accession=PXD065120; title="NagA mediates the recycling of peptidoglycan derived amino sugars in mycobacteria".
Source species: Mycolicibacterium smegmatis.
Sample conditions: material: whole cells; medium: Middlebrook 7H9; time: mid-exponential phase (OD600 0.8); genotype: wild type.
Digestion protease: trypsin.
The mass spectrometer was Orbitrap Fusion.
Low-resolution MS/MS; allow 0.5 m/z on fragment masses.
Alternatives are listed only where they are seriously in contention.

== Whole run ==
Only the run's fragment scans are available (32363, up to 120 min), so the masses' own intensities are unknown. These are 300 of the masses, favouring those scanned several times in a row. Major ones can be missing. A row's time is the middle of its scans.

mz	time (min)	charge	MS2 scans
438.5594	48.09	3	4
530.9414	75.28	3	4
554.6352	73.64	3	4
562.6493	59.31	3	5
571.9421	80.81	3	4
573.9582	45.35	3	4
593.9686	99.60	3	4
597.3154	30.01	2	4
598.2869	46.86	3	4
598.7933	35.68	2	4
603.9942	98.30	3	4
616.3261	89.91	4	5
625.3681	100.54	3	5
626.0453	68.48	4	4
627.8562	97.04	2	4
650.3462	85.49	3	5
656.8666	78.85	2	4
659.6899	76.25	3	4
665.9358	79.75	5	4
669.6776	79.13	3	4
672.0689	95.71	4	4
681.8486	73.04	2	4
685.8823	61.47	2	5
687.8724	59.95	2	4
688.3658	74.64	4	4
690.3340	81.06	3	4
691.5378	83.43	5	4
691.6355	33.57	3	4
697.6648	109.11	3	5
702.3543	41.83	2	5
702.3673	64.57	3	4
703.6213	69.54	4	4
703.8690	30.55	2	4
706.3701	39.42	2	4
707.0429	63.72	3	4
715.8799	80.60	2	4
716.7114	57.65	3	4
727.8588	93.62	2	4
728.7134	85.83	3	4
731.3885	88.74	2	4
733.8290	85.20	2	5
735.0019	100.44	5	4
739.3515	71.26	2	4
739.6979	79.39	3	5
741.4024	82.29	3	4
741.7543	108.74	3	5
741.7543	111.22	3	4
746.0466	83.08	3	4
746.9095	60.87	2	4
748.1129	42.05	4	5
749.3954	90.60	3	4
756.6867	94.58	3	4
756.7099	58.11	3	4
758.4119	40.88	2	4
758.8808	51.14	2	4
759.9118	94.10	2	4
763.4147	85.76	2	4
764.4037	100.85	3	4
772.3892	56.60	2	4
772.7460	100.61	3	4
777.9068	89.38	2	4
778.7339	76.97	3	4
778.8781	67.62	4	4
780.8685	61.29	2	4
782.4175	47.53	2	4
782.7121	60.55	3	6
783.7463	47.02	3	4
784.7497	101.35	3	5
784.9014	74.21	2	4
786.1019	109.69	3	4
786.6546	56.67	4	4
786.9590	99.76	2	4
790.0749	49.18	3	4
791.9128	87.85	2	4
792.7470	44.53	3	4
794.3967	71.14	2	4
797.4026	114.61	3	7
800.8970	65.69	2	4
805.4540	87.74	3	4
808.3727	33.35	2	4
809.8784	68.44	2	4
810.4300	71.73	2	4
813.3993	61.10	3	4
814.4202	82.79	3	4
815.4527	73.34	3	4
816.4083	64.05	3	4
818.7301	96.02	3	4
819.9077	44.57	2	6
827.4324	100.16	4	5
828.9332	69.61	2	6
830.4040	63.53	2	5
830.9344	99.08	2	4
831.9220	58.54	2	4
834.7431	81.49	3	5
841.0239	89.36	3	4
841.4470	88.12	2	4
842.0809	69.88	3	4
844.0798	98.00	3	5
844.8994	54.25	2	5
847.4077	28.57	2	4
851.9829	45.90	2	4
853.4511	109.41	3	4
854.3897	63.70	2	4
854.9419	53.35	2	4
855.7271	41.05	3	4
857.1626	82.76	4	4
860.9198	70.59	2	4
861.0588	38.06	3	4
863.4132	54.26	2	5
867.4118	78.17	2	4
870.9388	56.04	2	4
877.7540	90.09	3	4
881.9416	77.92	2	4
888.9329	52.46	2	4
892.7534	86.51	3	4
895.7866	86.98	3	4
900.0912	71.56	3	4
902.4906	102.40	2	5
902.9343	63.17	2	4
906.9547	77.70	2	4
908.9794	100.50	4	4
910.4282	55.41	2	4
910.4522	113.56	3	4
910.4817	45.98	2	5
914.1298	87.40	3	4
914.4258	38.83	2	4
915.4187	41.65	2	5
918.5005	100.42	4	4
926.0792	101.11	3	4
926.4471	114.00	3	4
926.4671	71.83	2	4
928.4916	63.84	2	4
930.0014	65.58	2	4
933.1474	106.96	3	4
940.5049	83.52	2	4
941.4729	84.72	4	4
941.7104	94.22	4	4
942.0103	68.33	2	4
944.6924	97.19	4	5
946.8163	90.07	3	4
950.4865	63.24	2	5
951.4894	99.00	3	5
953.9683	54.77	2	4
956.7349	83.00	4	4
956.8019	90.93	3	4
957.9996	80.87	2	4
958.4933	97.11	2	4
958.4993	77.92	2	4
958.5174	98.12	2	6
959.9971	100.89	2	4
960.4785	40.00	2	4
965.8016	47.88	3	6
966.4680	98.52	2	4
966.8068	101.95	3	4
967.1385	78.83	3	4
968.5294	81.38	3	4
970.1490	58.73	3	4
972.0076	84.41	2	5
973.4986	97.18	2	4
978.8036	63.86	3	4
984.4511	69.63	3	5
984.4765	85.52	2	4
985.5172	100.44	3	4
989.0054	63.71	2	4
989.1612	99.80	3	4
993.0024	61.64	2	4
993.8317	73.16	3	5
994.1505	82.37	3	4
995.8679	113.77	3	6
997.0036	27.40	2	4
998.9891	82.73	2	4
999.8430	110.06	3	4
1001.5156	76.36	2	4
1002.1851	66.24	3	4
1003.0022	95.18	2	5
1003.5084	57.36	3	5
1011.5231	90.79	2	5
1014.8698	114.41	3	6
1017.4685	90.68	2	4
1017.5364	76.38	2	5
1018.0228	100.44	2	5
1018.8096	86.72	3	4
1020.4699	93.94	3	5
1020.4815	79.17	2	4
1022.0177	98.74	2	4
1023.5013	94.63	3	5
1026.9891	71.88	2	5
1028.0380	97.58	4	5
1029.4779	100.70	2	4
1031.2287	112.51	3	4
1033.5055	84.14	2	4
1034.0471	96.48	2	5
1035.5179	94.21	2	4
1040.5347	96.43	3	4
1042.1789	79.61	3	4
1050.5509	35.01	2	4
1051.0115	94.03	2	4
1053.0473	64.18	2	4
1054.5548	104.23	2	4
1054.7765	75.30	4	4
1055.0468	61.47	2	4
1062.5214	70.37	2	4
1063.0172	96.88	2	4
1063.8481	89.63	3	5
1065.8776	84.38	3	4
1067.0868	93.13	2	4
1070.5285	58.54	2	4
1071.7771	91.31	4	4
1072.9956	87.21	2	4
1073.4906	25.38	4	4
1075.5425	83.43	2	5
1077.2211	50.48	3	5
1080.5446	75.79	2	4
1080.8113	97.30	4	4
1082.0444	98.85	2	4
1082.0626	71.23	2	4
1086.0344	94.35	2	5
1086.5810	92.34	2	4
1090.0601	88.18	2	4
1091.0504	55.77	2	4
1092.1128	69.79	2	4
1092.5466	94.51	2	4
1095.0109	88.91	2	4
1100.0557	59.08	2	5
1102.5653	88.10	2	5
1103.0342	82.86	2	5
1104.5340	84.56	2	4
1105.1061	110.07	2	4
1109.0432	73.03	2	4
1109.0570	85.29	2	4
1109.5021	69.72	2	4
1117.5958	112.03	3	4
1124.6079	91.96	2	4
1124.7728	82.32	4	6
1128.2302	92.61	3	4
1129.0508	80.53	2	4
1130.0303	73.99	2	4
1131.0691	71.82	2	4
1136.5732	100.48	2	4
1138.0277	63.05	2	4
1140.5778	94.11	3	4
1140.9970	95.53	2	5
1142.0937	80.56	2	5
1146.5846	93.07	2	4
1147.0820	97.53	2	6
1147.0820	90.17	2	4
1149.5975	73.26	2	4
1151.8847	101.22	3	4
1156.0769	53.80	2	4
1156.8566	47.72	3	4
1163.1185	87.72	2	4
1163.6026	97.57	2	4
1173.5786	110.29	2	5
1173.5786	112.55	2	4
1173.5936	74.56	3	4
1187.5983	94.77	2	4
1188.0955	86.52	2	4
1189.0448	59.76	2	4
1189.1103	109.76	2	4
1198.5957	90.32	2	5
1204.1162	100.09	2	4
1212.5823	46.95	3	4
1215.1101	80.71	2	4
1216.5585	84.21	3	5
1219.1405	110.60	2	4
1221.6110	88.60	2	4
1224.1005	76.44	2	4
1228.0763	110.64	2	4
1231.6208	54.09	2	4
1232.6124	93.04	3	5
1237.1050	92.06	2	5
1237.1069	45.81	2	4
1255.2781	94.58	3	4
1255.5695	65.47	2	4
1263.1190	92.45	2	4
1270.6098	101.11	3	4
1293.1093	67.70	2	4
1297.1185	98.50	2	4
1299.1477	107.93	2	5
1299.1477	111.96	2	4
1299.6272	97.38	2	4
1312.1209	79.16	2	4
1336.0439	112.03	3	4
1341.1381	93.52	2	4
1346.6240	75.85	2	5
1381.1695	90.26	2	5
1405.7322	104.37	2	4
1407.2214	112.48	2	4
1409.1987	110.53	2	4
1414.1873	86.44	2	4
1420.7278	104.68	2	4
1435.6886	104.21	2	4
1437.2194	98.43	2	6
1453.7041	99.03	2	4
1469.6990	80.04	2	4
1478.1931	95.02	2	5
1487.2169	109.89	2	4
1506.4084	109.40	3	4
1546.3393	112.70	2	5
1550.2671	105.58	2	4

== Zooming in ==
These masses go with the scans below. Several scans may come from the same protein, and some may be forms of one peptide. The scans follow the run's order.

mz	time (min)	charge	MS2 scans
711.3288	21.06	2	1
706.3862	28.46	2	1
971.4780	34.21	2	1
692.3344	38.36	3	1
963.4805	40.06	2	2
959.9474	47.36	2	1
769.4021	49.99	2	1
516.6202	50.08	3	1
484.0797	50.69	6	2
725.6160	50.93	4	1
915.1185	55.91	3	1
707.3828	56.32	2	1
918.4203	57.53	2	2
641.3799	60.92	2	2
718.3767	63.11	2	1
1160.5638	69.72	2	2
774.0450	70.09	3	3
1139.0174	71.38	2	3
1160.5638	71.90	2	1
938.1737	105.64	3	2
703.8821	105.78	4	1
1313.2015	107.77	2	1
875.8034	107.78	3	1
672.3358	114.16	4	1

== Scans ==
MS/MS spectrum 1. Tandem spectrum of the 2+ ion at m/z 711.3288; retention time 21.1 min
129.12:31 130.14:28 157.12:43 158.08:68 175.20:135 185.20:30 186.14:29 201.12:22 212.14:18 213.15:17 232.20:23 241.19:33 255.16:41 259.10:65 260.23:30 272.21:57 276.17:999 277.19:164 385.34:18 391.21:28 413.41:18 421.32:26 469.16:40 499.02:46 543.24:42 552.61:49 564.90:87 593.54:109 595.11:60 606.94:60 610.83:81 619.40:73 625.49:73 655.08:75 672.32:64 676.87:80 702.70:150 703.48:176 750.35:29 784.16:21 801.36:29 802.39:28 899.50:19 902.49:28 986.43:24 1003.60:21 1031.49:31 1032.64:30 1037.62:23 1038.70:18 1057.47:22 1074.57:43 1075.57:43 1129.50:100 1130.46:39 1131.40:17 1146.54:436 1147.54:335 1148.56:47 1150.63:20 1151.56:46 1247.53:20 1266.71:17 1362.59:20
Peak annotations: 175.20 -> y(1); 276.17 -> y(2); 391.21 -> y(3); 750.35 -> y(6); 1037.62 -> y(9); 1150.63 -> y(10); 272.21 -> b(2); 385.34 -> b(3); 543.24 -> b(5); 672.32 -> b(6); 801.36 -> b(7); 902.49 -> b(8); 1031.49 -> b(9); 1146.54 -> b(10); 157.12 -> y(1)-H2O; 158.08 -> y(1)-NH3; 259.10 -> y(2)-NH3; 255.16 -> b(2)-NH3; 1129.50 -> b(10)-NH3; 564.90 -> b(10)-H2O++; 129.12 -> a(1); 1003.60 -> a(9); 702.70 -> precursor-H2O++; 1038.70 -> y(9) isotope; 1130.46 -> b(10)-NH3 isotope; 1147.54 -> b(10) isotope
Peptide: RDLSAEETEDTR [confident, 99%]

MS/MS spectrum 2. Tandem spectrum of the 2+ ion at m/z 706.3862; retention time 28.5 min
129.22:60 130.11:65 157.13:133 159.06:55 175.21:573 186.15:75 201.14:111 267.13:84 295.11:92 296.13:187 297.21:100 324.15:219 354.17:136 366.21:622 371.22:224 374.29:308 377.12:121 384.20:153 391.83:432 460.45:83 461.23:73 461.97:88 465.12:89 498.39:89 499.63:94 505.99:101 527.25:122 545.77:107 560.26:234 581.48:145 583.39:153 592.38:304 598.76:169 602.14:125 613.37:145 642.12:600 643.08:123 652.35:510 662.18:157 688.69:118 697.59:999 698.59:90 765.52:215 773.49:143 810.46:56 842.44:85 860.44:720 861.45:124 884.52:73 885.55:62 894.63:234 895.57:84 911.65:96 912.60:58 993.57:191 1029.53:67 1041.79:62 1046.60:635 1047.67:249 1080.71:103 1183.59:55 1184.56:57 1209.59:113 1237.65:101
Peak annotations: 175.21 -> y(1); 371.22 -> y(3); 527.25 -> y(4); 391.83 -> y(7)++; 911.65 -> y(8); 505.99 -> y(9)++; 642.12 -> y(12)++; 1041.79 -> b(10); 1237.65 -> b(12); 157.13 -> y(1)-H2O; 581.48 -> y(5)-NH3; 765.52 -> y(7)-NH3; 894.63 -> y(8)-NH3; 993.57 -> y(9)-NH3; 1080.71 -> y(10)-NH3; 384.20 -> b(4)-H2O; 159.06 -> a(2); 374.29 -> a(4); 613.37 -> b(6)-NH3 or y(11)++; 697.59 -> precursor-H2O++; 895.57 -> y(8)-NH3 isotope; 912.60 -> y(8) isotope
Peptide: EGQSVELAARPVR [confident, 99%]

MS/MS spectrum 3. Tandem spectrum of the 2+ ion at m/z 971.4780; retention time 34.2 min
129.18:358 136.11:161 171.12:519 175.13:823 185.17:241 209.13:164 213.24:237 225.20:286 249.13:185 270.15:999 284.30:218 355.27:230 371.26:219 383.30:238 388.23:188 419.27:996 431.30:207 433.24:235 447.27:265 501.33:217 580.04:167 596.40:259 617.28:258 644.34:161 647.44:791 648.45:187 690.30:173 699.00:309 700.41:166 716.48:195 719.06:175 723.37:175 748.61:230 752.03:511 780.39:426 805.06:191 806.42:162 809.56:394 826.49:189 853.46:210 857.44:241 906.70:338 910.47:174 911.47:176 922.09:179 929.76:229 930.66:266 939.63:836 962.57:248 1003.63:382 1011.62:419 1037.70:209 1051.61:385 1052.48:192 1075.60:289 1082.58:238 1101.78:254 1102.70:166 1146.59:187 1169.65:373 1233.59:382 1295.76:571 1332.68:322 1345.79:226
Peak annotations: 175.13 -> y(1); 723.37 -> y(6); 780.39 -> y(7); 1075.60 -> y(10); 1146.59 -> y(11); 1233.59 -> y(12); 617.28 -> y(12)++; 699.00 -> y(13)++; 922.09 -> y(17)++; 171.12 -> b(2); 270.15 -> b(3); 383.30 -> b(4); 355.27 -> a(4); 962.57 -> precursor-H2O++; 136.11 -> imm(Y)
Peptide: VAVIYYSATGHGTTM(+15.99)AQR [confident, 99%]

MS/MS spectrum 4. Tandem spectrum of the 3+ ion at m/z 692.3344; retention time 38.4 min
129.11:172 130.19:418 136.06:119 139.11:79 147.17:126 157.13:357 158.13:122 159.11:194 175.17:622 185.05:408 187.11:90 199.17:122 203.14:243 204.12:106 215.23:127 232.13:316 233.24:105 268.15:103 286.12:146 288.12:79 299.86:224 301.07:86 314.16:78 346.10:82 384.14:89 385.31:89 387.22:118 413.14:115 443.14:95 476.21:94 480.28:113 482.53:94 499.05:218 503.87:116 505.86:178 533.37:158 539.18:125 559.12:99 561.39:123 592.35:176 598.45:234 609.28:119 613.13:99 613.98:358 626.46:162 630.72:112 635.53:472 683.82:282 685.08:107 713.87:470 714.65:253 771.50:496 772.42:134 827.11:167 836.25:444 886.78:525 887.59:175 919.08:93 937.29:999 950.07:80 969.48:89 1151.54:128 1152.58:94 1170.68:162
Peak annotations: 175.17 -> y(1); 598.45 -> y(5); 299.86 -> y(5)++; 613.98 -> y(11)++; 713.87 -> y(13)++; 771.50 -> y(14)++; 836.25 -> y(15)++; 886.78 -> y(16)++; 937.29 -> y(17)++; 203.14 -> b(2); 157.13 -> y(1)-H2O; 314.16 -> y(2)-NH3; 827.11 -> y(15)-H2O++; 185.05 -> b(2)-H2O; 286.12 -> b(3)-H2O; 387.22 -> b(4)-H2O
Peptide: TTTTEDAEGEVVEDVPARR [confident, 99%]

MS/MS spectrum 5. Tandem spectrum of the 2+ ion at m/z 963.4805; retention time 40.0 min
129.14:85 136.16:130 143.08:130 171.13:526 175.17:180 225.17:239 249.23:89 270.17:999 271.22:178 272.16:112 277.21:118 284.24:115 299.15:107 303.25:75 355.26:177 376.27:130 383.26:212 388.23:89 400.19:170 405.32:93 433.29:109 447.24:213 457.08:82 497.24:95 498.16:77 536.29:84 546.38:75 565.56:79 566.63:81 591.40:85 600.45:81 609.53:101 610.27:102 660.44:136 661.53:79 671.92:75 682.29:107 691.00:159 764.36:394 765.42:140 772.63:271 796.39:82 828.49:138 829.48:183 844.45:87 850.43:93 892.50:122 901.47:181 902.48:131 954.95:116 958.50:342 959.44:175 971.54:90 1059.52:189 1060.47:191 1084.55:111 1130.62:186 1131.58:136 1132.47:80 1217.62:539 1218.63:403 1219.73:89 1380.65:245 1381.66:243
Compared with scan 3, this peptide measures about 15.99 Da lighter. Recurring here: scan 3's b(2), b(3), b(4) and y(1). Moved by the same mass, divided by the ion's charge: scan 3's y(7) to 764.36, y(10) to 1059.52, y(11) to 1130.62, y(12) to 1217.62, y(12)++ to 609.53.
Peak annotations: 175.17 -> y(1); 303.25 -> y(2); 764.36 -> y(7); 901.47 -> y(8); 958.50 -> y(9); 1059.52 -> y(10); 1130.62 -> y(11); 565.56 -> y(11)++; 1217.62 -> y(12); 609.53 -> y(12)++; 1380.65 -> y(13); 691.00 -> y(13)++; 772.63 -> y(14)++; 171.13 -> b(2); 270.17 -> b(3); 383.26 -> b(4); 546.38 -> b(5); 796.39 -> b(7); 143.08 -> a(2); 355.26 -> a(4); 136.16 -> imm(Y); 765.42 -> y(7) isotope; 902.48 -> y(8) isotope; 959.44 -> y(9) isotope; 1131.58 -> y(11) isotope; 1218.63 -> y(12) isotope; 1381.66 -> y(13) isotope
Peptide: VAVIYYSATGHGTTMAQR [confident, 99%]

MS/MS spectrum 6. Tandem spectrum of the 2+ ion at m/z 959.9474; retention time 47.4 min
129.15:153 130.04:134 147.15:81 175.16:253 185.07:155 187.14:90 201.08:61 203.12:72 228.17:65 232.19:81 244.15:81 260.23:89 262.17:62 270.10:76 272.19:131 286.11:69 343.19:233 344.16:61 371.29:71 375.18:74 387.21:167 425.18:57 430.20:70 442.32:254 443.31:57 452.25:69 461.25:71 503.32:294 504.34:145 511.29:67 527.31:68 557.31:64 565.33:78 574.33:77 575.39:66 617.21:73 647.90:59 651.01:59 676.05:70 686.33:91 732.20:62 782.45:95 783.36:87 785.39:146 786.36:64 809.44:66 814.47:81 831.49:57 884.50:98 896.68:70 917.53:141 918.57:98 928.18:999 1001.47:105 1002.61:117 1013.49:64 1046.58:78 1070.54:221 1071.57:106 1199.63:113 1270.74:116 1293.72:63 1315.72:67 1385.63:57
Peak annotations: 343.19 -> y(3); 442.32 -> y(4); 557.31 -> y(5); 686.33 -> y(6); 785.39 -> y(7); 884.50 -> y(8); 1013.49 -> y(9); 1070.54 -> y(10); 1199.63 -> y(11); 1270.74 -> y(12); 1385.63 -> y(13); 203.12 -> b(2); 228.17 -> y(2)-H2O; 425.18 -> y(4)-NH3; 185.07 -> b(2)-H2O; 286.11 -> b(3)-H2O; 387.21 -> b(4)-H2O; 831.49 -> b(8)-H2O; 175.16 -> y(1) or a(2); 443.31 -> y(4) isotope; 786.36 -> y(7) isotope; 1071.57 -> y(10) isotope
Peptide: TTTTEDAEGEVVEDVPAR [confident, 99%]

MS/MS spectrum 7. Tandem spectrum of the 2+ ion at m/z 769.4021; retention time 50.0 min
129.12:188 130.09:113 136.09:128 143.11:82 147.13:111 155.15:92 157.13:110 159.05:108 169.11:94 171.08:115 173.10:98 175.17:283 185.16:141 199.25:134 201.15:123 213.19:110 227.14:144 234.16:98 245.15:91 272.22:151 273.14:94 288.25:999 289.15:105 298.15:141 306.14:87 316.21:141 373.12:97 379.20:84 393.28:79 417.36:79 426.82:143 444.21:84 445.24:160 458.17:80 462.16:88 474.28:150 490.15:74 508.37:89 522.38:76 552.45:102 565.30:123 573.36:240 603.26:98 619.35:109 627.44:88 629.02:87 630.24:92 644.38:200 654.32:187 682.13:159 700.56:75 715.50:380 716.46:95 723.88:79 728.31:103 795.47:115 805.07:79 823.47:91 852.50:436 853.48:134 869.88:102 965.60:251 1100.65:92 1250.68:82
Peak annotations: 175.17 -> y(1); 288.25 -> y(2); 474.28 -> y(4); 644.38 -> y(6); 715.50 -> y(7); 852.50 -> y(8); 426.82 -> y(8)++; 965.60 -> y(9); 201.15 -> b(2); 316.21 -> b(3); 445.24 -> b(4); 823.47 -> b(7); 1250.68 -> b(12); 157.13 -> y(1)-H2O; 298.15 -> b(3)-H2O; 173.10 -> a(2); 417.36 -> a(4); 795.47 -> a(7); 573.36 -> y(5) or b(5); 716.46 -> y(7) isotope; 853.48 -> y(8) isotope
Peptide: VTDEQIHAAVADLR [confident, 99%]

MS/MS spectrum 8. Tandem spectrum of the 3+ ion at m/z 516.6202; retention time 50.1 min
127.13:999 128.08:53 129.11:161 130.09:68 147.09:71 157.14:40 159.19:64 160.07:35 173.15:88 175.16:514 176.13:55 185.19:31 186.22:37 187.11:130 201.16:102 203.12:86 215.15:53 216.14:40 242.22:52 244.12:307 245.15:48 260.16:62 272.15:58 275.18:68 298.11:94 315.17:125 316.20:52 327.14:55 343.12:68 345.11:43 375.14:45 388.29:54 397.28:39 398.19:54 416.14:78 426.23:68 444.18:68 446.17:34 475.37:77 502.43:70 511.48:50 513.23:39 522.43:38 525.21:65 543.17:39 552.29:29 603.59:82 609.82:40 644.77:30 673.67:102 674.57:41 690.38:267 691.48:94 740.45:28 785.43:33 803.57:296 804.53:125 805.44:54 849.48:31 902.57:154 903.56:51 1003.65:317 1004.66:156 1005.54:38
Peak annotations: 147.09 -> y(1); 275.18 -> y(2); 388.29 -> y(3); 475.37 -> y(4); 603.59 -> y(5); 690.38 -> y(6); 803.57 -> y(7); 902.57 -> y(8); 1003.65 -> y(9); 502.43 -> y(9)++; 673.67 -> y(13)++; 203.12 -> b(2); 260.16 -> b(3); 446.17 -> b(5); 129.11 -> y(1)-H2O; 185.19 -> b(2)-H2O; 242.22 -> b(3)-H2O; 175.16 -> a(2); 691.48 -> y(6) isotope; 804.53 -> y(7) isotope; 903.56 -> y(8) isotope; 1004.66 -> y(9) isotope
Peptide: AMGADVTVLSQSLKK [confident, 99%]

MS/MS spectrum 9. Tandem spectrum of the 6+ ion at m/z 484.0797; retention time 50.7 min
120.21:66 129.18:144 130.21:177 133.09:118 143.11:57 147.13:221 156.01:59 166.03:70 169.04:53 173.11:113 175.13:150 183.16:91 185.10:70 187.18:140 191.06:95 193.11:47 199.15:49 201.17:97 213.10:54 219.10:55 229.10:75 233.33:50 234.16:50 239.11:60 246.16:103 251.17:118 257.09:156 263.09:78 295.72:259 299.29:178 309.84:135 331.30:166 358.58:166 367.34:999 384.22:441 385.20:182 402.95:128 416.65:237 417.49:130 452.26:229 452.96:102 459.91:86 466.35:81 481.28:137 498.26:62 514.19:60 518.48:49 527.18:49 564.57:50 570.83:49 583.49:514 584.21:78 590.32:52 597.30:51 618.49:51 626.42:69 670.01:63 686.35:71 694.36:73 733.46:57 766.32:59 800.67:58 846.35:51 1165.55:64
Peak annotations: 147.13 -> y(1); 246.16 -> y(2); 597.30 -> y(5); 384.22 -> b(4); 618.49 -> b(6); 309.84 -> b(6)++; 733.46 -> b(7); 367.34 -> b(7)++; 416.65 -> b(8)++; 452.26 -> b(9)++; 1165.55 -> b(11); 583.49 -> b(11)++; 130.21 -> y(1)-NH3; 229.10 -> y(2)-NH3; 466.35 -> y(4)-H2O; 694.36 -> y(6)-H2O; 590.32 -> a(6); 129.18 -> a(1) or y(1)-H2O; 299.29 -> a(3) or y(5)++; 120.21 -> imm(F)
Peptide: RAVGPHDVAFDIHFAGIC(+57.02)HSDIHTVK [fairly confident, 90%]

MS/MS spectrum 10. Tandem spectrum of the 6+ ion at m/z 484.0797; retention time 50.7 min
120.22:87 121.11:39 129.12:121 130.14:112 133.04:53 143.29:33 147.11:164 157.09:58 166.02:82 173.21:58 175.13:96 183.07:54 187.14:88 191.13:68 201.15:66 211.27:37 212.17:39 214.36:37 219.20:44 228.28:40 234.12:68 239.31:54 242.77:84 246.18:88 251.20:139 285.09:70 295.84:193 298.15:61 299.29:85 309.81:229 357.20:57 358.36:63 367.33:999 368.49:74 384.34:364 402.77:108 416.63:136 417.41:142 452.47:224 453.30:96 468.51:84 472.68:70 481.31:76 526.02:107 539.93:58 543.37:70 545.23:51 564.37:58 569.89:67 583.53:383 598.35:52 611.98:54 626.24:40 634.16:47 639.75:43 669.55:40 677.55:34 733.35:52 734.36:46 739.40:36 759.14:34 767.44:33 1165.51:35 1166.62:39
The same precursor as scan 9 and at about the same time. Shared peaks include that scan's b(7), b(7)++, b(8)++, b(9)++, b(11), b(11)++, y(1) and y(2).
Peak annotations: 147.11 -> y(1); 246.18 -> y(2); 242.77 -> y(4)++; 384.34 -> b(4); 481.31 -> b(5); 309.81 -> b(6)++; 733.35 -> b(7); 367.33 -> b(7)++; 416.63 -> b(8)++; 452.47 -> b(9)++; 526.02 -> b(10)++; 1165.51 -> b(11); 583.53 -> b(11)++; 129.12 -> a(1) or y(1)-H2O; 299.29 -> a(3) or y(5)++; 120.22 -> imm(F)
Peptide: RAVGPHDVAFDIHFAGIC(+57.02)HSDIHTVK [confident, 99%]

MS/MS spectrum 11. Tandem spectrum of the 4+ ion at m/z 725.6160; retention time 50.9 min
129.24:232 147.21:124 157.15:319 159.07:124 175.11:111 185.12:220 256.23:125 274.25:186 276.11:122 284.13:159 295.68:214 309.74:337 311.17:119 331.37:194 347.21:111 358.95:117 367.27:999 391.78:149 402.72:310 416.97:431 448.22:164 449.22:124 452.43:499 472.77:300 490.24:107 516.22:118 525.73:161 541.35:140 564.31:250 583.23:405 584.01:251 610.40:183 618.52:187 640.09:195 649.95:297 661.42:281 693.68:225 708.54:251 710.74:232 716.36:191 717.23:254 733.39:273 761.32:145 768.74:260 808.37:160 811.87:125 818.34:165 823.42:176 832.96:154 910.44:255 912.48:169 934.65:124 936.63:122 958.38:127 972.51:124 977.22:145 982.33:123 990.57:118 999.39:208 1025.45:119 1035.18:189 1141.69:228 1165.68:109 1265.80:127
The same neutral mass as scan 9, in a different charge state and at about the same time. The peaks in common include scan 9's b(6), b(6)++, b(7), b(8)++, b(9)++, b(11), b(11)++ and y(1).
Peak annotations: 147.21 -> y(1); 347.21 -> y(3); 936.63 -> y(8); 811.87 -> y(14)++; 999.39 -> y(17)++; 1141.69 -> y(20)++; 618.52 -> b(6); 309.74 -> b(6)++; 733.39 -> b(7); 416.97 -> b(8)++; 452.43 -> b(9)++; 525.73 -> b(10)++; 1165.68 -> b(11); 583.23 -> b(11)++; 640.09 -> b(12)++; 708.54 -> b(13)++; 472.77 -> b(13)+++; 716.36 -> b(7)-NH3; 129.24 -> a(1) or y(1)-H2O; 367.27 -> b(7)++ or b(4)-NH3
Peptide: RAVGPHDVAFDIHFAGIC(+57.02)HSDIHTVK [confident, 99%]

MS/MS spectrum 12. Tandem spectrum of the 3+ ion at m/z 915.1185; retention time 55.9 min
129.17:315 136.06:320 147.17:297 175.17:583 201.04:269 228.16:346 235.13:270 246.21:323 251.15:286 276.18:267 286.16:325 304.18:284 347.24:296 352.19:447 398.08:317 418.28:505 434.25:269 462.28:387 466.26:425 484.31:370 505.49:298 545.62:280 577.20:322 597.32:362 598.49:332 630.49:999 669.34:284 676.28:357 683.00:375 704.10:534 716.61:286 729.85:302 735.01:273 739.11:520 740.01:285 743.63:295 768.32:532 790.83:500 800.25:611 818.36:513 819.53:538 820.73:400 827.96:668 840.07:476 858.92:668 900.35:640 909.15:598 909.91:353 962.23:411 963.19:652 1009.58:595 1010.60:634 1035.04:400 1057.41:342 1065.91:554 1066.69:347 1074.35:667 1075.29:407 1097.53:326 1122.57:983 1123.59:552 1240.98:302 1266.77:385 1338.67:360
Compared with scan 9, this peptide measures about 156.10 Da lighter. The peaks in common include that scan's y(1), y(2) and y(5). Shifted by that mass, divided by the ion's charge: scan 9's b(4) to 228.16 (b(3) here), b(6) to 462.28 (b(5) here), b(7) to 577.20 (b(6) here), b(11) to 1009.58 (b(10) here), b(11)++ to 505.49 (b(10)++ here).
Peak annotations: 147.17 -> y(1); 246.21 -> y(2); 347.24 -> y(3); 484.31 -> y(4); 597.32 -> y(5); 1266.77 -> y(11); 669.34 -> y(12)++; 228.16 -> b(3); 462.28 -> b(5); 577.20 -> b(6); 676.28 -> b(7); 1009.58 -> b(10); 505.49 -> b(10)++; 1122.57 -> b(11); 630.49 -> b(12)++; 704.10 -> b(13)++; 768.32 -> b(15)++; 1074.35 -> b(20)++; 716.61 -> b(20)+++; 129.17 -> y(1)-H2O; 434.25 -> a(5); 909.15 -> precursor-H2O+++; 1123.59 -> b(11) isotope
Peptide: AVGPHDVAFDIHFAGIC(+57.02)HSDIHTVK [confident, 99%]

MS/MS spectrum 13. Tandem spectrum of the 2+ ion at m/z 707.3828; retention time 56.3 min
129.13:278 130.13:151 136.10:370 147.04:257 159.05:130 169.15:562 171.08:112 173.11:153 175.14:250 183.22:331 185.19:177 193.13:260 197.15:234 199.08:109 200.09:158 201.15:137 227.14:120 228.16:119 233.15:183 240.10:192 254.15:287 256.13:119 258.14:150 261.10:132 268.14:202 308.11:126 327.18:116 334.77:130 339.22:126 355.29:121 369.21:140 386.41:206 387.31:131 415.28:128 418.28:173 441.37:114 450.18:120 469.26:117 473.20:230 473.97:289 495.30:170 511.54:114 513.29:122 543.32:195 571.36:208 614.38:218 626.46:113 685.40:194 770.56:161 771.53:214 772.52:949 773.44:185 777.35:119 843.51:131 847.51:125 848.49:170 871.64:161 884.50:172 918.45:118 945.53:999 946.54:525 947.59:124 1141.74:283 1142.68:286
Peak annotations: 147.04 -> y(1); 418.28 -> y(4); 772.52 -> y(8); 871.64 -> y(9); 173.11 -> b(2); 415.28 -> b(4); 543.32 -> b(5); 129.13 -> y(1)-H2O; 571.36 -> y(6)-NH3; 268.14 -> b(3)-H2O; 258.14 -> a(3); 614.38 -> a(6); 773.44 -> y(8) isotope
Peptide: GDIEQVPSAVSAIK [fairly confident, 90%]

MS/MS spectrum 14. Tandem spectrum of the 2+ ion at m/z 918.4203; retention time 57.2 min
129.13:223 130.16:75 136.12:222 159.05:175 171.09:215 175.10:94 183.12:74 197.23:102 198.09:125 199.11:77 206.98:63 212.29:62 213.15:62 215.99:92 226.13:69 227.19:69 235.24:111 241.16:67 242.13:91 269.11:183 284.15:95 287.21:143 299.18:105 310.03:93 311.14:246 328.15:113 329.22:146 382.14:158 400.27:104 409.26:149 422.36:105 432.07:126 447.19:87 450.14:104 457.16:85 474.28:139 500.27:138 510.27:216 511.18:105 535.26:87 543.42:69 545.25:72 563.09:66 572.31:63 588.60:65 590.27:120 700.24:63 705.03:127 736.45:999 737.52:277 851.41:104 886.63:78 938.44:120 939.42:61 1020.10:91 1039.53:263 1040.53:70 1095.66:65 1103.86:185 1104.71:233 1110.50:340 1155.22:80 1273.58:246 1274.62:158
Peak annotations: 409.26 -> y(3); 510.27 -> y(4); 736.45 -> y(6); 851.41 -> y(7); 938.44 -> y(8); 1039.53 -> y(9); 1110.50 -> y(10); 1273.58 -> y(11); 171.09 -> b(2); 242.13 -> b(3); 329.22 -> b(4); 400.27 -> b(5); 129.13 -> y(1)-H2O; 311.14 -> b(4)-H2O; 382.14 -> b(5)-H2O; 545.25 -> b(6)-H2O; 535.26 -> a(6); 136.12 -> imm(Y); 737.52 -> y(6) isotope; 939.42 -> y(8) isotope; 1040.53 -> y(9) isotope; 1274.62 -> y(11) isotope
Peptide: LGASAYYATSDPETFDK [confident, 99%]

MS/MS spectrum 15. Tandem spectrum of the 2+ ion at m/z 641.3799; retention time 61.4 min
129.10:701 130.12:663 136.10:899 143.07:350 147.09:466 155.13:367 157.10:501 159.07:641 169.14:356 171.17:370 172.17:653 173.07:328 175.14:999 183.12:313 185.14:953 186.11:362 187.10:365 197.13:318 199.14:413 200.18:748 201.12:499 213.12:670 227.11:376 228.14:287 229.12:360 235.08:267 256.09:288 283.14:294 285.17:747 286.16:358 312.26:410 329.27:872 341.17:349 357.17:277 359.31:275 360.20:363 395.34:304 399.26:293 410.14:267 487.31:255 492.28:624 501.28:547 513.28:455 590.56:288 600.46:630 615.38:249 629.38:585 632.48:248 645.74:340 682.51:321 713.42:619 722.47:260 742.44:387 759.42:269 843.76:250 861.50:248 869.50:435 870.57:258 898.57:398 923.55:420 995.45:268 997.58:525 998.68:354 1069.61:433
Peak annotations: 175.14 -> y(1); 329.27 -> y(3); 501.28 -> y(5); 600.46 -> y(6); 713.42 -> y(7); 357.17 -> y(7)++; 1069.61 -> y(11); 213.12 -> b(2); 682.51 -> b(7); 157.10 -> y(1)-H2O; 185.14 -> a(2); 256.09 -> a(3); 632.48 -> precursor-H2O++
Peptide: IVAADVLVTAPGR [confident, 99%]

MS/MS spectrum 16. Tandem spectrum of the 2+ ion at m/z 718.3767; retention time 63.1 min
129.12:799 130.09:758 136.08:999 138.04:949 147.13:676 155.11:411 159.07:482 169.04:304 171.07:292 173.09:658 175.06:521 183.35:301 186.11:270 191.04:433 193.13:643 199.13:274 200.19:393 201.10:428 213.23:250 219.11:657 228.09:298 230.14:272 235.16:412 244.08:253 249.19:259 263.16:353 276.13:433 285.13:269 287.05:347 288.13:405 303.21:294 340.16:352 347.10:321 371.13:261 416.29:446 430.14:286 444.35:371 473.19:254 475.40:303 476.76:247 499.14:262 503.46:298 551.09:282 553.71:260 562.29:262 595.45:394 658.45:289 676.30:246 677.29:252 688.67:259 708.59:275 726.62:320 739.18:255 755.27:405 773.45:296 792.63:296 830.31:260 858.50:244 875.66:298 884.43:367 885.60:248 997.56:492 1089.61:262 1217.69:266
Peak annotations: 147.13 -> y(1); 475.40 -> y(4); 562.29 -> y(5); 875.66 -> y(8); 1217.69 -> y(12); 219.11 -> b(2); 276.13 -> b(3); 129.12 -> y(1)-H2O; 658.45 -> y(6)-NH3; 858.50 -> y(8)-NH3; 201.10 -> b(2)-H2O; 191.04 -> a(2); 347.10 -> b(4) or y(3); 1089.61 -> y(10) or b(11)
Peptide: AM(+15.99)GADVTVLSQSLK [confident, 99%]

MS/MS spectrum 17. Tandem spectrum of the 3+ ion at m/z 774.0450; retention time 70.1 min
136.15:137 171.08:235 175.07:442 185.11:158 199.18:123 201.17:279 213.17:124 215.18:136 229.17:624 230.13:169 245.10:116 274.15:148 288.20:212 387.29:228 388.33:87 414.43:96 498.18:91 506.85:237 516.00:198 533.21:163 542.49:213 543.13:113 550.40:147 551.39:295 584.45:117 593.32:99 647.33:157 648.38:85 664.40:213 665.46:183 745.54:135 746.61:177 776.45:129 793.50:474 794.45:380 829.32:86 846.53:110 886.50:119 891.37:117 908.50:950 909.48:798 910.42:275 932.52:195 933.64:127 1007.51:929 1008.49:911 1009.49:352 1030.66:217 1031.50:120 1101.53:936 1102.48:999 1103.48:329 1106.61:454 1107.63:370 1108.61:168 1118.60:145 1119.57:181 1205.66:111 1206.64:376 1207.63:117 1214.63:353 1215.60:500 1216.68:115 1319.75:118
Peak annotations: 175.07 -> y(1); 288.20 -> y(2); 387.29 -> y(3); 550.40 -> y(4); 664.40 -> y(5); 793.50 -> y(6); 908.50 -> y(7); 1007.51 -> y(8); 1106.61 -> y(9); 274.15 -> b(3); 516.00 -> b(11)++; 1101.53 -> b(12); 551.39 -> b(12)++; 1214.63 -> b(13); 829.32 -> b(17)++; 776.45 -> y(6)-NH3; 506.85 -> b(11)-H2O++; 542.49 -> b(12)-H2O++; 136.15 -> imm(Y); 1107.63 -> y(9) isotope
Peptide: DGTPTHGGYSGAIVVDENYVLR [confident, 99%]

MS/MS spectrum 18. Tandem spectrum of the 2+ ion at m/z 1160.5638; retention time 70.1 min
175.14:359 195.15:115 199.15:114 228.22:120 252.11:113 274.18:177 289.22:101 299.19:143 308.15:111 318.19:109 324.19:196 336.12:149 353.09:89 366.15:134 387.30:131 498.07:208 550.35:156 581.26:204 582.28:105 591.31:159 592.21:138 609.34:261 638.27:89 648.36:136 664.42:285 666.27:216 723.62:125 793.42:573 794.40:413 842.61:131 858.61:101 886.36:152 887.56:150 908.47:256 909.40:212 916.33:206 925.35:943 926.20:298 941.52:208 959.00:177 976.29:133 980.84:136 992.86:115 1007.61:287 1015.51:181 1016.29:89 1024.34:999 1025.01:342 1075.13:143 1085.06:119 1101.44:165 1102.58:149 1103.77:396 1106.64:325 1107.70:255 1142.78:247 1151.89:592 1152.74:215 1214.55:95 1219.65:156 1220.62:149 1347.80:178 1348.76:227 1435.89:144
The same neutral mass as scan 17, at another charge and at about the same time. Shared peaks include scan 17's y(1), y(3), y(4), y(5), y(6), y(7), y(8) and y(9).
Peak annotations: 175.14 -> y(1); 387.30 -> y(3); 550.35 -> y(4); 664.42 -> y(5); 793.42 -> y(6); 908.47 -> y(7); 1007.61 -> y(8); 1106.64 -> y(9); 1219.65 -> y(10); 1347.80 -> y(12); 925.35 -> y(17)++; 1024.34 -> y(19)++; 274.18 -> b(3); 609.34 -> b(6); 666.27 -> b(7); 886.36 -> b(9); 1101.44 -> b(12); 1214.55 -> b(13); 353.09 -> b(4)-H2O; 591.31 -> b(6)-H2O; 648.36 -> b(7)-H2O; 581.26 -> a(6); 638.27 -> a(7); 1151.89 -> precursor-H2O++; 1107.70 -> y(9) isotope; 1220.62 -> y(10) isotope
Peptide: DGTPTHGGYSGAIVVDENYVLR [confident, 99%]

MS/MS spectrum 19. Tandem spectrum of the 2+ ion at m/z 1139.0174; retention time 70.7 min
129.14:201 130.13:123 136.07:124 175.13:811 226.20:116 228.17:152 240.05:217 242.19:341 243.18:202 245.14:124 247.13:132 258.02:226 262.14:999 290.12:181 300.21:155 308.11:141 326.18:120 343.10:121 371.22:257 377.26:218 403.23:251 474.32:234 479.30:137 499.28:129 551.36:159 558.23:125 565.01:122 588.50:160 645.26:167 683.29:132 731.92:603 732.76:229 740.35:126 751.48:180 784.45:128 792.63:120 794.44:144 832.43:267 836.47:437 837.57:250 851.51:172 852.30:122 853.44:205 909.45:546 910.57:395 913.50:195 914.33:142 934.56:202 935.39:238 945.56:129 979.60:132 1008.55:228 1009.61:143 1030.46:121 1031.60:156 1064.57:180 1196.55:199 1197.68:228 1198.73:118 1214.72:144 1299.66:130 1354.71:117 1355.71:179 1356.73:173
Peak annotations: 175.13 -> y(1); 290.12 -> y(2); 403.23 -> y(3); 474.32 -> y(4); 751.48 -> y(6); 909.45 -> y(8); 1008.55 -> y(9); 1196.55 -> y(11); 1354.71 -> y(13); 129.14 -> b(2); 242.19 -> b(3); 371.22 -> b(4); 499.28 -> b(5); 645.26 -> b(6)-NH3; 794.44 -> a(7); 136.07 -> imm(Y); 910.57 -> y(8) isotope; 1009.61 -> y(9) isotope
Peptide: AGLEQYC(+57.02)TGTGMVGTYNAIDR [confident, 99%]

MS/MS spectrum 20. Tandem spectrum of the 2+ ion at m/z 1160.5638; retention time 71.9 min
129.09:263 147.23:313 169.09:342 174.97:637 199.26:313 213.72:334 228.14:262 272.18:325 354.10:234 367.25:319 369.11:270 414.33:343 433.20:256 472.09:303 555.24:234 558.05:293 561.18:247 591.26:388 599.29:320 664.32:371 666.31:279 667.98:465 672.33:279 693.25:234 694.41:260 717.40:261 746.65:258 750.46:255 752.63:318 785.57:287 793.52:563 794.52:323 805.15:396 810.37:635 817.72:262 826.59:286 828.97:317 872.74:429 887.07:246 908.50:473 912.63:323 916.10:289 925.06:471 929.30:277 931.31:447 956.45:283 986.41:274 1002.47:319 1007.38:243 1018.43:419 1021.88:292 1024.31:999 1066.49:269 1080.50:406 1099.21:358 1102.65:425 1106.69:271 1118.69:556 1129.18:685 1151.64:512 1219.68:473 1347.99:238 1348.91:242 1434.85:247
Same precursor as scan 18, but 2 min later. The peaks in common include that scan's y(5), y(6), y(7), y(8), y(9), y(10), y(17)++ and y(19)++.
Peak annotations: 174.97 -> y(1); 664.32 -> y(5); 793.52 -> y(6); 908.50 -> y(7); 1007.38 -> y(8); 1106.69 -> y(9); 1219.68 -> y(10); 1434.85 -> y(13); 925.06 -> y(17)++; 1024.31 -> y(19)++; 472.09 -> b(5); 666.31 -> b(7); 828.97 -> b(17)++; 916.10 -> y(17)-H2O++; 591.26 -> b(6)-H2O; 1151.64 -> precursor-H2O++; 794.52 -> y(6) isotope
Peptide: DGTPTHGGYSGAIVVDENYVLR [confident, 99%]

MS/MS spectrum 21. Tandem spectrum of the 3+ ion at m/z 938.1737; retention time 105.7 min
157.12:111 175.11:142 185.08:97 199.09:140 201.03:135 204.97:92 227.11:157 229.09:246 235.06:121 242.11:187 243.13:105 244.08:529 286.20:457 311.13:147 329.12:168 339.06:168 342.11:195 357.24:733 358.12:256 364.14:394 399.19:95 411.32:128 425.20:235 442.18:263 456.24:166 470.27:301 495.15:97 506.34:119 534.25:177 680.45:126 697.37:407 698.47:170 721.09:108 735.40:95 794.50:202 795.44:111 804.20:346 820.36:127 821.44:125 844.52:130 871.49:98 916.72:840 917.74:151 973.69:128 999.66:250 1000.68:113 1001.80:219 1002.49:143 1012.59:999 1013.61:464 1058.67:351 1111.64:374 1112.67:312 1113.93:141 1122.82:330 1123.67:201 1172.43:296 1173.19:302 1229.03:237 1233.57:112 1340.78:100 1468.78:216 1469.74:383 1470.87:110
Peak annotations: 175.11 -> y(1); 244.08 -> y(4)++; 697.37 -> y(6); 844.52 -> y(7); 1012.59 -> y(9); 1111.64 -> y(10); 1468.78 -> y(13); 735.40 -> y(13)++; 916.72 -> y(16)++; 1001.80 -> y(18)++; 1122.82 -> y(20)++; 1172.43 -> y(21)++; 1229.03 -> y(22)++; 229.09 -> b(2); 286.20 -> b(3); 357.24 -> b(4); 470.27 -> b(5); 157.12 -> y(1)-H2O; 201.03 -> a(2); 680.45 -> y(6)-NH3 or b(7)-H2O; 358.12 -> b(4) isotope; 698.47 -> y(6) isotope; 1013.61 -> y(9) isotope; 1112.67 -> y(10) isotope
Peptide: LDGALVELGLPEHPMEVPAFPLLAQR [confident, 99%]

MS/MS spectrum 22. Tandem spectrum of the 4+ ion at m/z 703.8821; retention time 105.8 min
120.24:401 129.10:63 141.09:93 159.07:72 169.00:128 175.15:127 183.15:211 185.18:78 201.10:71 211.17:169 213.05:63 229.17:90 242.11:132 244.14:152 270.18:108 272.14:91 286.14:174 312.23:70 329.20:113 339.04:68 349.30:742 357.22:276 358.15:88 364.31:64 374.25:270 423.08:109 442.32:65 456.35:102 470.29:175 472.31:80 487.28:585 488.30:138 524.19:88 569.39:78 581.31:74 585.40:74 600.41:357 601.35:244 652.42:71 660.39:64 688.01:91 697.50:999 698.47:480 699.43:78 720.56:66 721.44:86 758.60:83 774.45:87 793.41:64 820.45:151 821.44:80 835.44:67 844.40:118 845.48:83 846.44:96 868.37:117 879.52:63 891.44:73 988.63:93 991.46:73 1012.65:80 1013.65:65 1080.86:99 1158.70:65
Same neutral mass as scan 21, in a different charge state and at about the same time. Recurring here: scan 21's b(3), b(4), b(5), y(1), y(4)++, y(6), y(7) and y(9).
Peak annotations: 175.15 -> y(1); 374.25 -> y(3); 487.28 -> y(4); 244.14 -> y(4)++; 600.41 -> y(5); 697.50 -> y(6); 349.30 -> y(6)++; 844.40 -> y(7); 423.08 -> y(7)++; 1012.65 -> y(9); 229.17 -> b(2); 286.14 -> b(3); 357.22 -> b(4); 470.29 -> b(5); 569.39 -> b(6); 721.44 -> b(14)++; 211.17 -> b(2)-H2O; 793.41 -> b(8)-H2O; 201.10 -> a(2); 329.20 -> a(4); 442.32 -> a(5); 868.37 -> b(9) or y(15)++; 120.24 -> imm(F); 358.15 -> b(4) isotope; 488.30 -> y(4) isotope; 845.48 -> y(7) isotope; 1013.65 -> y(9) isotope
Peptide: LDGALVELGLPEHPMEVPAFPLLAQR [confident, 99%]

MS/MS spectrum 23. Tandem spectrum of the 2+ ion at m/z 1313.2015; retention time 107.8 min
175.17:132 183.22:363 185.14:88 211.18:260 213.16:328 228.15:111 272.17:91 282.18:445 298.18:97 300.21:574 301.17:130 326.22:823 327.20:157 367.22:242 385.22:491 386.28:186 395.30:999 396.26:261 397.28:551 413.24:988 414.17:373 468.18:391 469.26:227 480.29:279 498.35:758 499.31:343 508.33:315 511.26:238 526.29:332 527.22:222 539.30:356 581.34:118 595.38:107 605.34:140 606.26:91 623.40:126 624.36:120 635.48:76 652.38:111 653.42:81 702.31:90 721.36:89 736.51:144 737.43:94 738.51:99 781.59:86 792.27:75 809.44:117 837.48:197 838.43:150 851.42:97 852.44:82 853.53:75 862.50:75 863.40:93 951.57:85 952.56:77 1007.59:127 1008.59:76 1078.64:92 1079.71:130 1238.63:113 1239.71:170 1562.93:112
Peak annotations: 175.17 -> y(1); 385.22 -> y(3); 635.48 -> y(5); 837.48 -> y(7); 1007.59 -> y(9); 1078.64 -> y(10); 1238.63 -> y(11); 781.59 -> y(14)++; 211.18 -> b(2); 326.22 -> b(3); 413.24 -> b(4); 526.29 -> b(5); 623.40 -> b(6); 851.42 -> b(8); 367.22 -> y(3)-H2O; 395.30 -> b(4)-H2O; 508.33 -> b(5)-H2O; 605.34 -> b(6)-H2O; 183.22 -> a(2); 298.18 -> a(3); 498.35 -> a(5); 595.38 -> a(6); 736.51 -> y(6) or b(7); 396.26 -> b(4)-H2O isotope; 414.17 -> b(4) isotope; 1008.59 -> y(9) isotope
Peptide: IPDSLPLDAAAPLLC(+57.02)AGITTYSPLR [confident, 99%]

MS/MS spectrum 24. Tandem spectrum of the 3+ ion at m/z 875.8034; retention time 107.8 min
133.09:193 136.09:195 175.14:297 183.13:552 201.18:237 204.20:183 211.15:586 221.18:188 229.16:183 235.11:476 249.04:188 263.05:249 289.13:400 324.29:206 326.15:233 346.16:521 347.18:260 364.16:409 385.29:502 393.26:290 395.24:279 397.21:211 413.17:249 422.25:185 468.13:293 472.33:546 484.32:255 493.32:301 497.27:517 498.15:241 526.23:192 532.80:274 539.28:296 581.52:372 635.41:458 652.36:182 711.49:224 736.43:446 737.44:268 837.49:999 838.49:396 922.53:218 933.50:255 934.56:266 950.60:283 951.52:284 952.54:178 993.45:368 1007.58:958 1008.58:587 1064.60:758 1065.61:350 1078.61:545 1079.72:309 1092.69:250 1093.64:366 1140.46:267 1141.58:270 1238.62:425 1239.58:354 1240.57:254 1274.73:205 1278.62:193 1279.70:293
The same neutral mass as scan 23, at another charge and at about the same time. Shared peaks include that scan's b(5), y(1), y(3), y(5), y(7), y(9), y(10) and y(11).
Peak annotations: 175.14 -> y(1); 385.29 -> y(3); 472.33 -> y(4); 635.41 -> y(5); 837.49 -> y(7); 950.60 -> y(8); 1007.58 -> y(9); 1078.61 -> y(10); 1238.62 -> y(11); 211.15 -> b(2); 326.15 -> b(3); 413.17 -> b(4); 526.23 -> b(5); 922.53 -> b(9); 1064.60 -> b(11); 532.80 -> b(11)++; 581.52 -> b(12)++; 1274.73 -> b(13); 933.50 -> y(8)-NH3; 395.24 -> b(4)-H2O; 183.13 -> a(2); 736.43 -> y(6) or b(7); 136.09 -> imm(Y); 1008.58 -> y(9) isotope; 1065.61 -> b(11) isotope; 1079.72 -> y(10) isotope; 1239.58 -> y(11) isotope
Peptide: IPDSLPLDAAAPLLC(+57.02)AGITTYSPLR [confident, 99%]

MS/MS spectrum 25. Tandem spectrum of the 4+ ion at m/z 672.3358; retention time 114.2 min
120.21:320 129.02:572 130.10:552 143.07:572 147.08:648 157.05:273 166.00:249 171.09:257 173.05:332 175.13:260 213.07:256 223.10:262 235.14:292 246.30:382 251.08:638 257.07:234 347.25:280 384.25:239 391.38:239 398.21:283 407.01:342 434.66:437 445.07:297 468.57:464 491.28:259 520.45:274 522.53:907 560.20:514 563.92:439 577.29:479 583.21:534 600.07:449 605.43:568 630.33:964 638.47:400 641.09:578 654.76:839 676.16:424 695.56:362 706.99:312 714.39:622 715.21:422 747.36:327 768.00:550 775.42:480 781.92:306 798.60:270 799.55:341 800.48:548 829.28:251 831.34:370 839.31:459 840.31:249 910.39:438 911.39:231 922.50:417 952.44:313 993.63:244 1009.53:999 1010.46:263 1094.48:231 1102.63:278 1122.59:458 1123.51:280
Against scan 12, this peptide measures about 57.02 Da lighter. Shared peaks include that scan's b(6), b(10), b(11), b(15)++, y(1), y(2) and y(3). Moved by the same mass, divided by the ion's charge: that scan's b(3) to 171.09 (b(2) here), y(12)++ to 641.09.
Peak annotations: 147.08 -> y(1); 246.30 -> y(2); 347.25 -> y(3); 799.55 -> y(7); 520.45 -> y(9)++; 641.09 -> y(12)++; 714.39 -> y(13)++; 522.53 -> y(14)+++; 839.31 -> y(15)++; 560.20 -> y(15)+++; 171.09 -> b(2); 577.29 -> b(6); 747.36 -> b(8); 1009.53 -> b(10); 1122.59 -> b(11); 768.00 -> b(15)++; 143.07 -> a(2); 630.33 -> b(12)++ or b(18)+++; 120.21 -> imm(F); 1010.46 -> b(10) isotope; 1123.51 -> b(11) isotope
Peptide: AVGPHDVAFDIHFAGICHSDIHTVK [confident, 99%]

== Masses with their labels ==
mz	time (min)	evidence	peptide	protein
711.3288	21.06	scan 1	RDLSAEETEDTR	truB
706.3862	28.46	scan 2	EGQSVELAARPVR	truB
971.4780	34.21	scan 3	VAVIYYSATGHGTTM(+15.99)AQR	Flavodoxin/nitric oxide synthase (I7FB67)
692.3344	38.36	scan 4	TTTTEDAEGEVVEDVPARR	truB
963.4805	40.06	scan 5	VAVIYYSATGHGTTMAQR	Flavodoxin/nitric oxide synthase (I7FB67)
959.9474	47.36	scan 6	TTTTEDAEGEVVEDVPAR	truB
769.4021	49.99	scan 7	VTDEQIHAAVADLR	truB
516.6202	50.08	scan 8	AMGADVTVLSQSLKK	adhc1
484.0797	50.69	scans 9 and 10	RAVGPHDVAFDIHFAGIC(+57.02)HSDIHTVK	adhc1
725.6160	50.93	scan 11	RAVGPHDVAFDIHFAGIC(+57.02)HSDIHTVK	adhc1
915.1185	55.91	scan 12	AVGPHDVAFDIHFAGIC(+57.02)HSDIHTVK	adhc1
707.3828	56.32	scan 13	GDIEQVPSAVSAIK	truB
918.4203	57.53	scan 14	LGASAYYATSDPETFDK	adhc1
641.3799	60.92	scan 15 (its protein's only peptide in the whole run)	IVAADVLVTAPGR	Starvation-sensing protein RspA (A0QWE0) (rests on one peptide)
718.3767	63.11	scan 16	AM(+15.99)GADVTVLSQSLK	adhc1
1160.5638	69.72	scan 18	DGTPTHGGYSGAIVVDENYVLR	adhc1
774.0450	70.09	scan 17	DGTPTHGGYSGAIVVDENYVLR	adhc1
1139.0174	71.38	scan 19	AGLEQYC(+57.02)TGTGMVGTYNAIDR	adhc1
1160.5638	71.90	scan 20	DGTPTHGGYSGAIVVDENYVLR	adhc1
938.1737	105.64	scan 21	LDGALVELGLPEHPMEVPAFPLLAQR	adhc1
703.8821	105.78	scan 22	LDGALVELGLPEHPMEVPAFPLLAQR	adhc1
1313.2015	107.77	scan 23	IPDSLPLDAAAPLLC(+57.02)AGITTYSPLR	adhc1
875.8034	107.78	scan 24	IPDSLPLDAAAPLLC(+57.02)AGITTYSPLR	adhc1
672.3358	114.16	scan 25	AVGPHDVAFDIHFAGICHSDIHTVK	adhc1

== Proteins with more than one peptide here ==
- Scans 1, 2, 4, 6, 7 and 13: 6 peptides of tRNA pseudouridine synthase B (truB, I7G914). These scans cover residues 84-130, 142-154 and 247-258 of its 303 residues.
- Scans 8, 9, 10, 11, 12, 14, 16, 17, 18, 19, 20, 21, 22, 23, 24 and 25: 9 peptides of NADP-dependent alcohol dehydrogenase C 1 (adhc1, P0CH36). These scans cover residues 24-49, 102-169, 197-211, 218-234 and 261-286 of its 349 residues.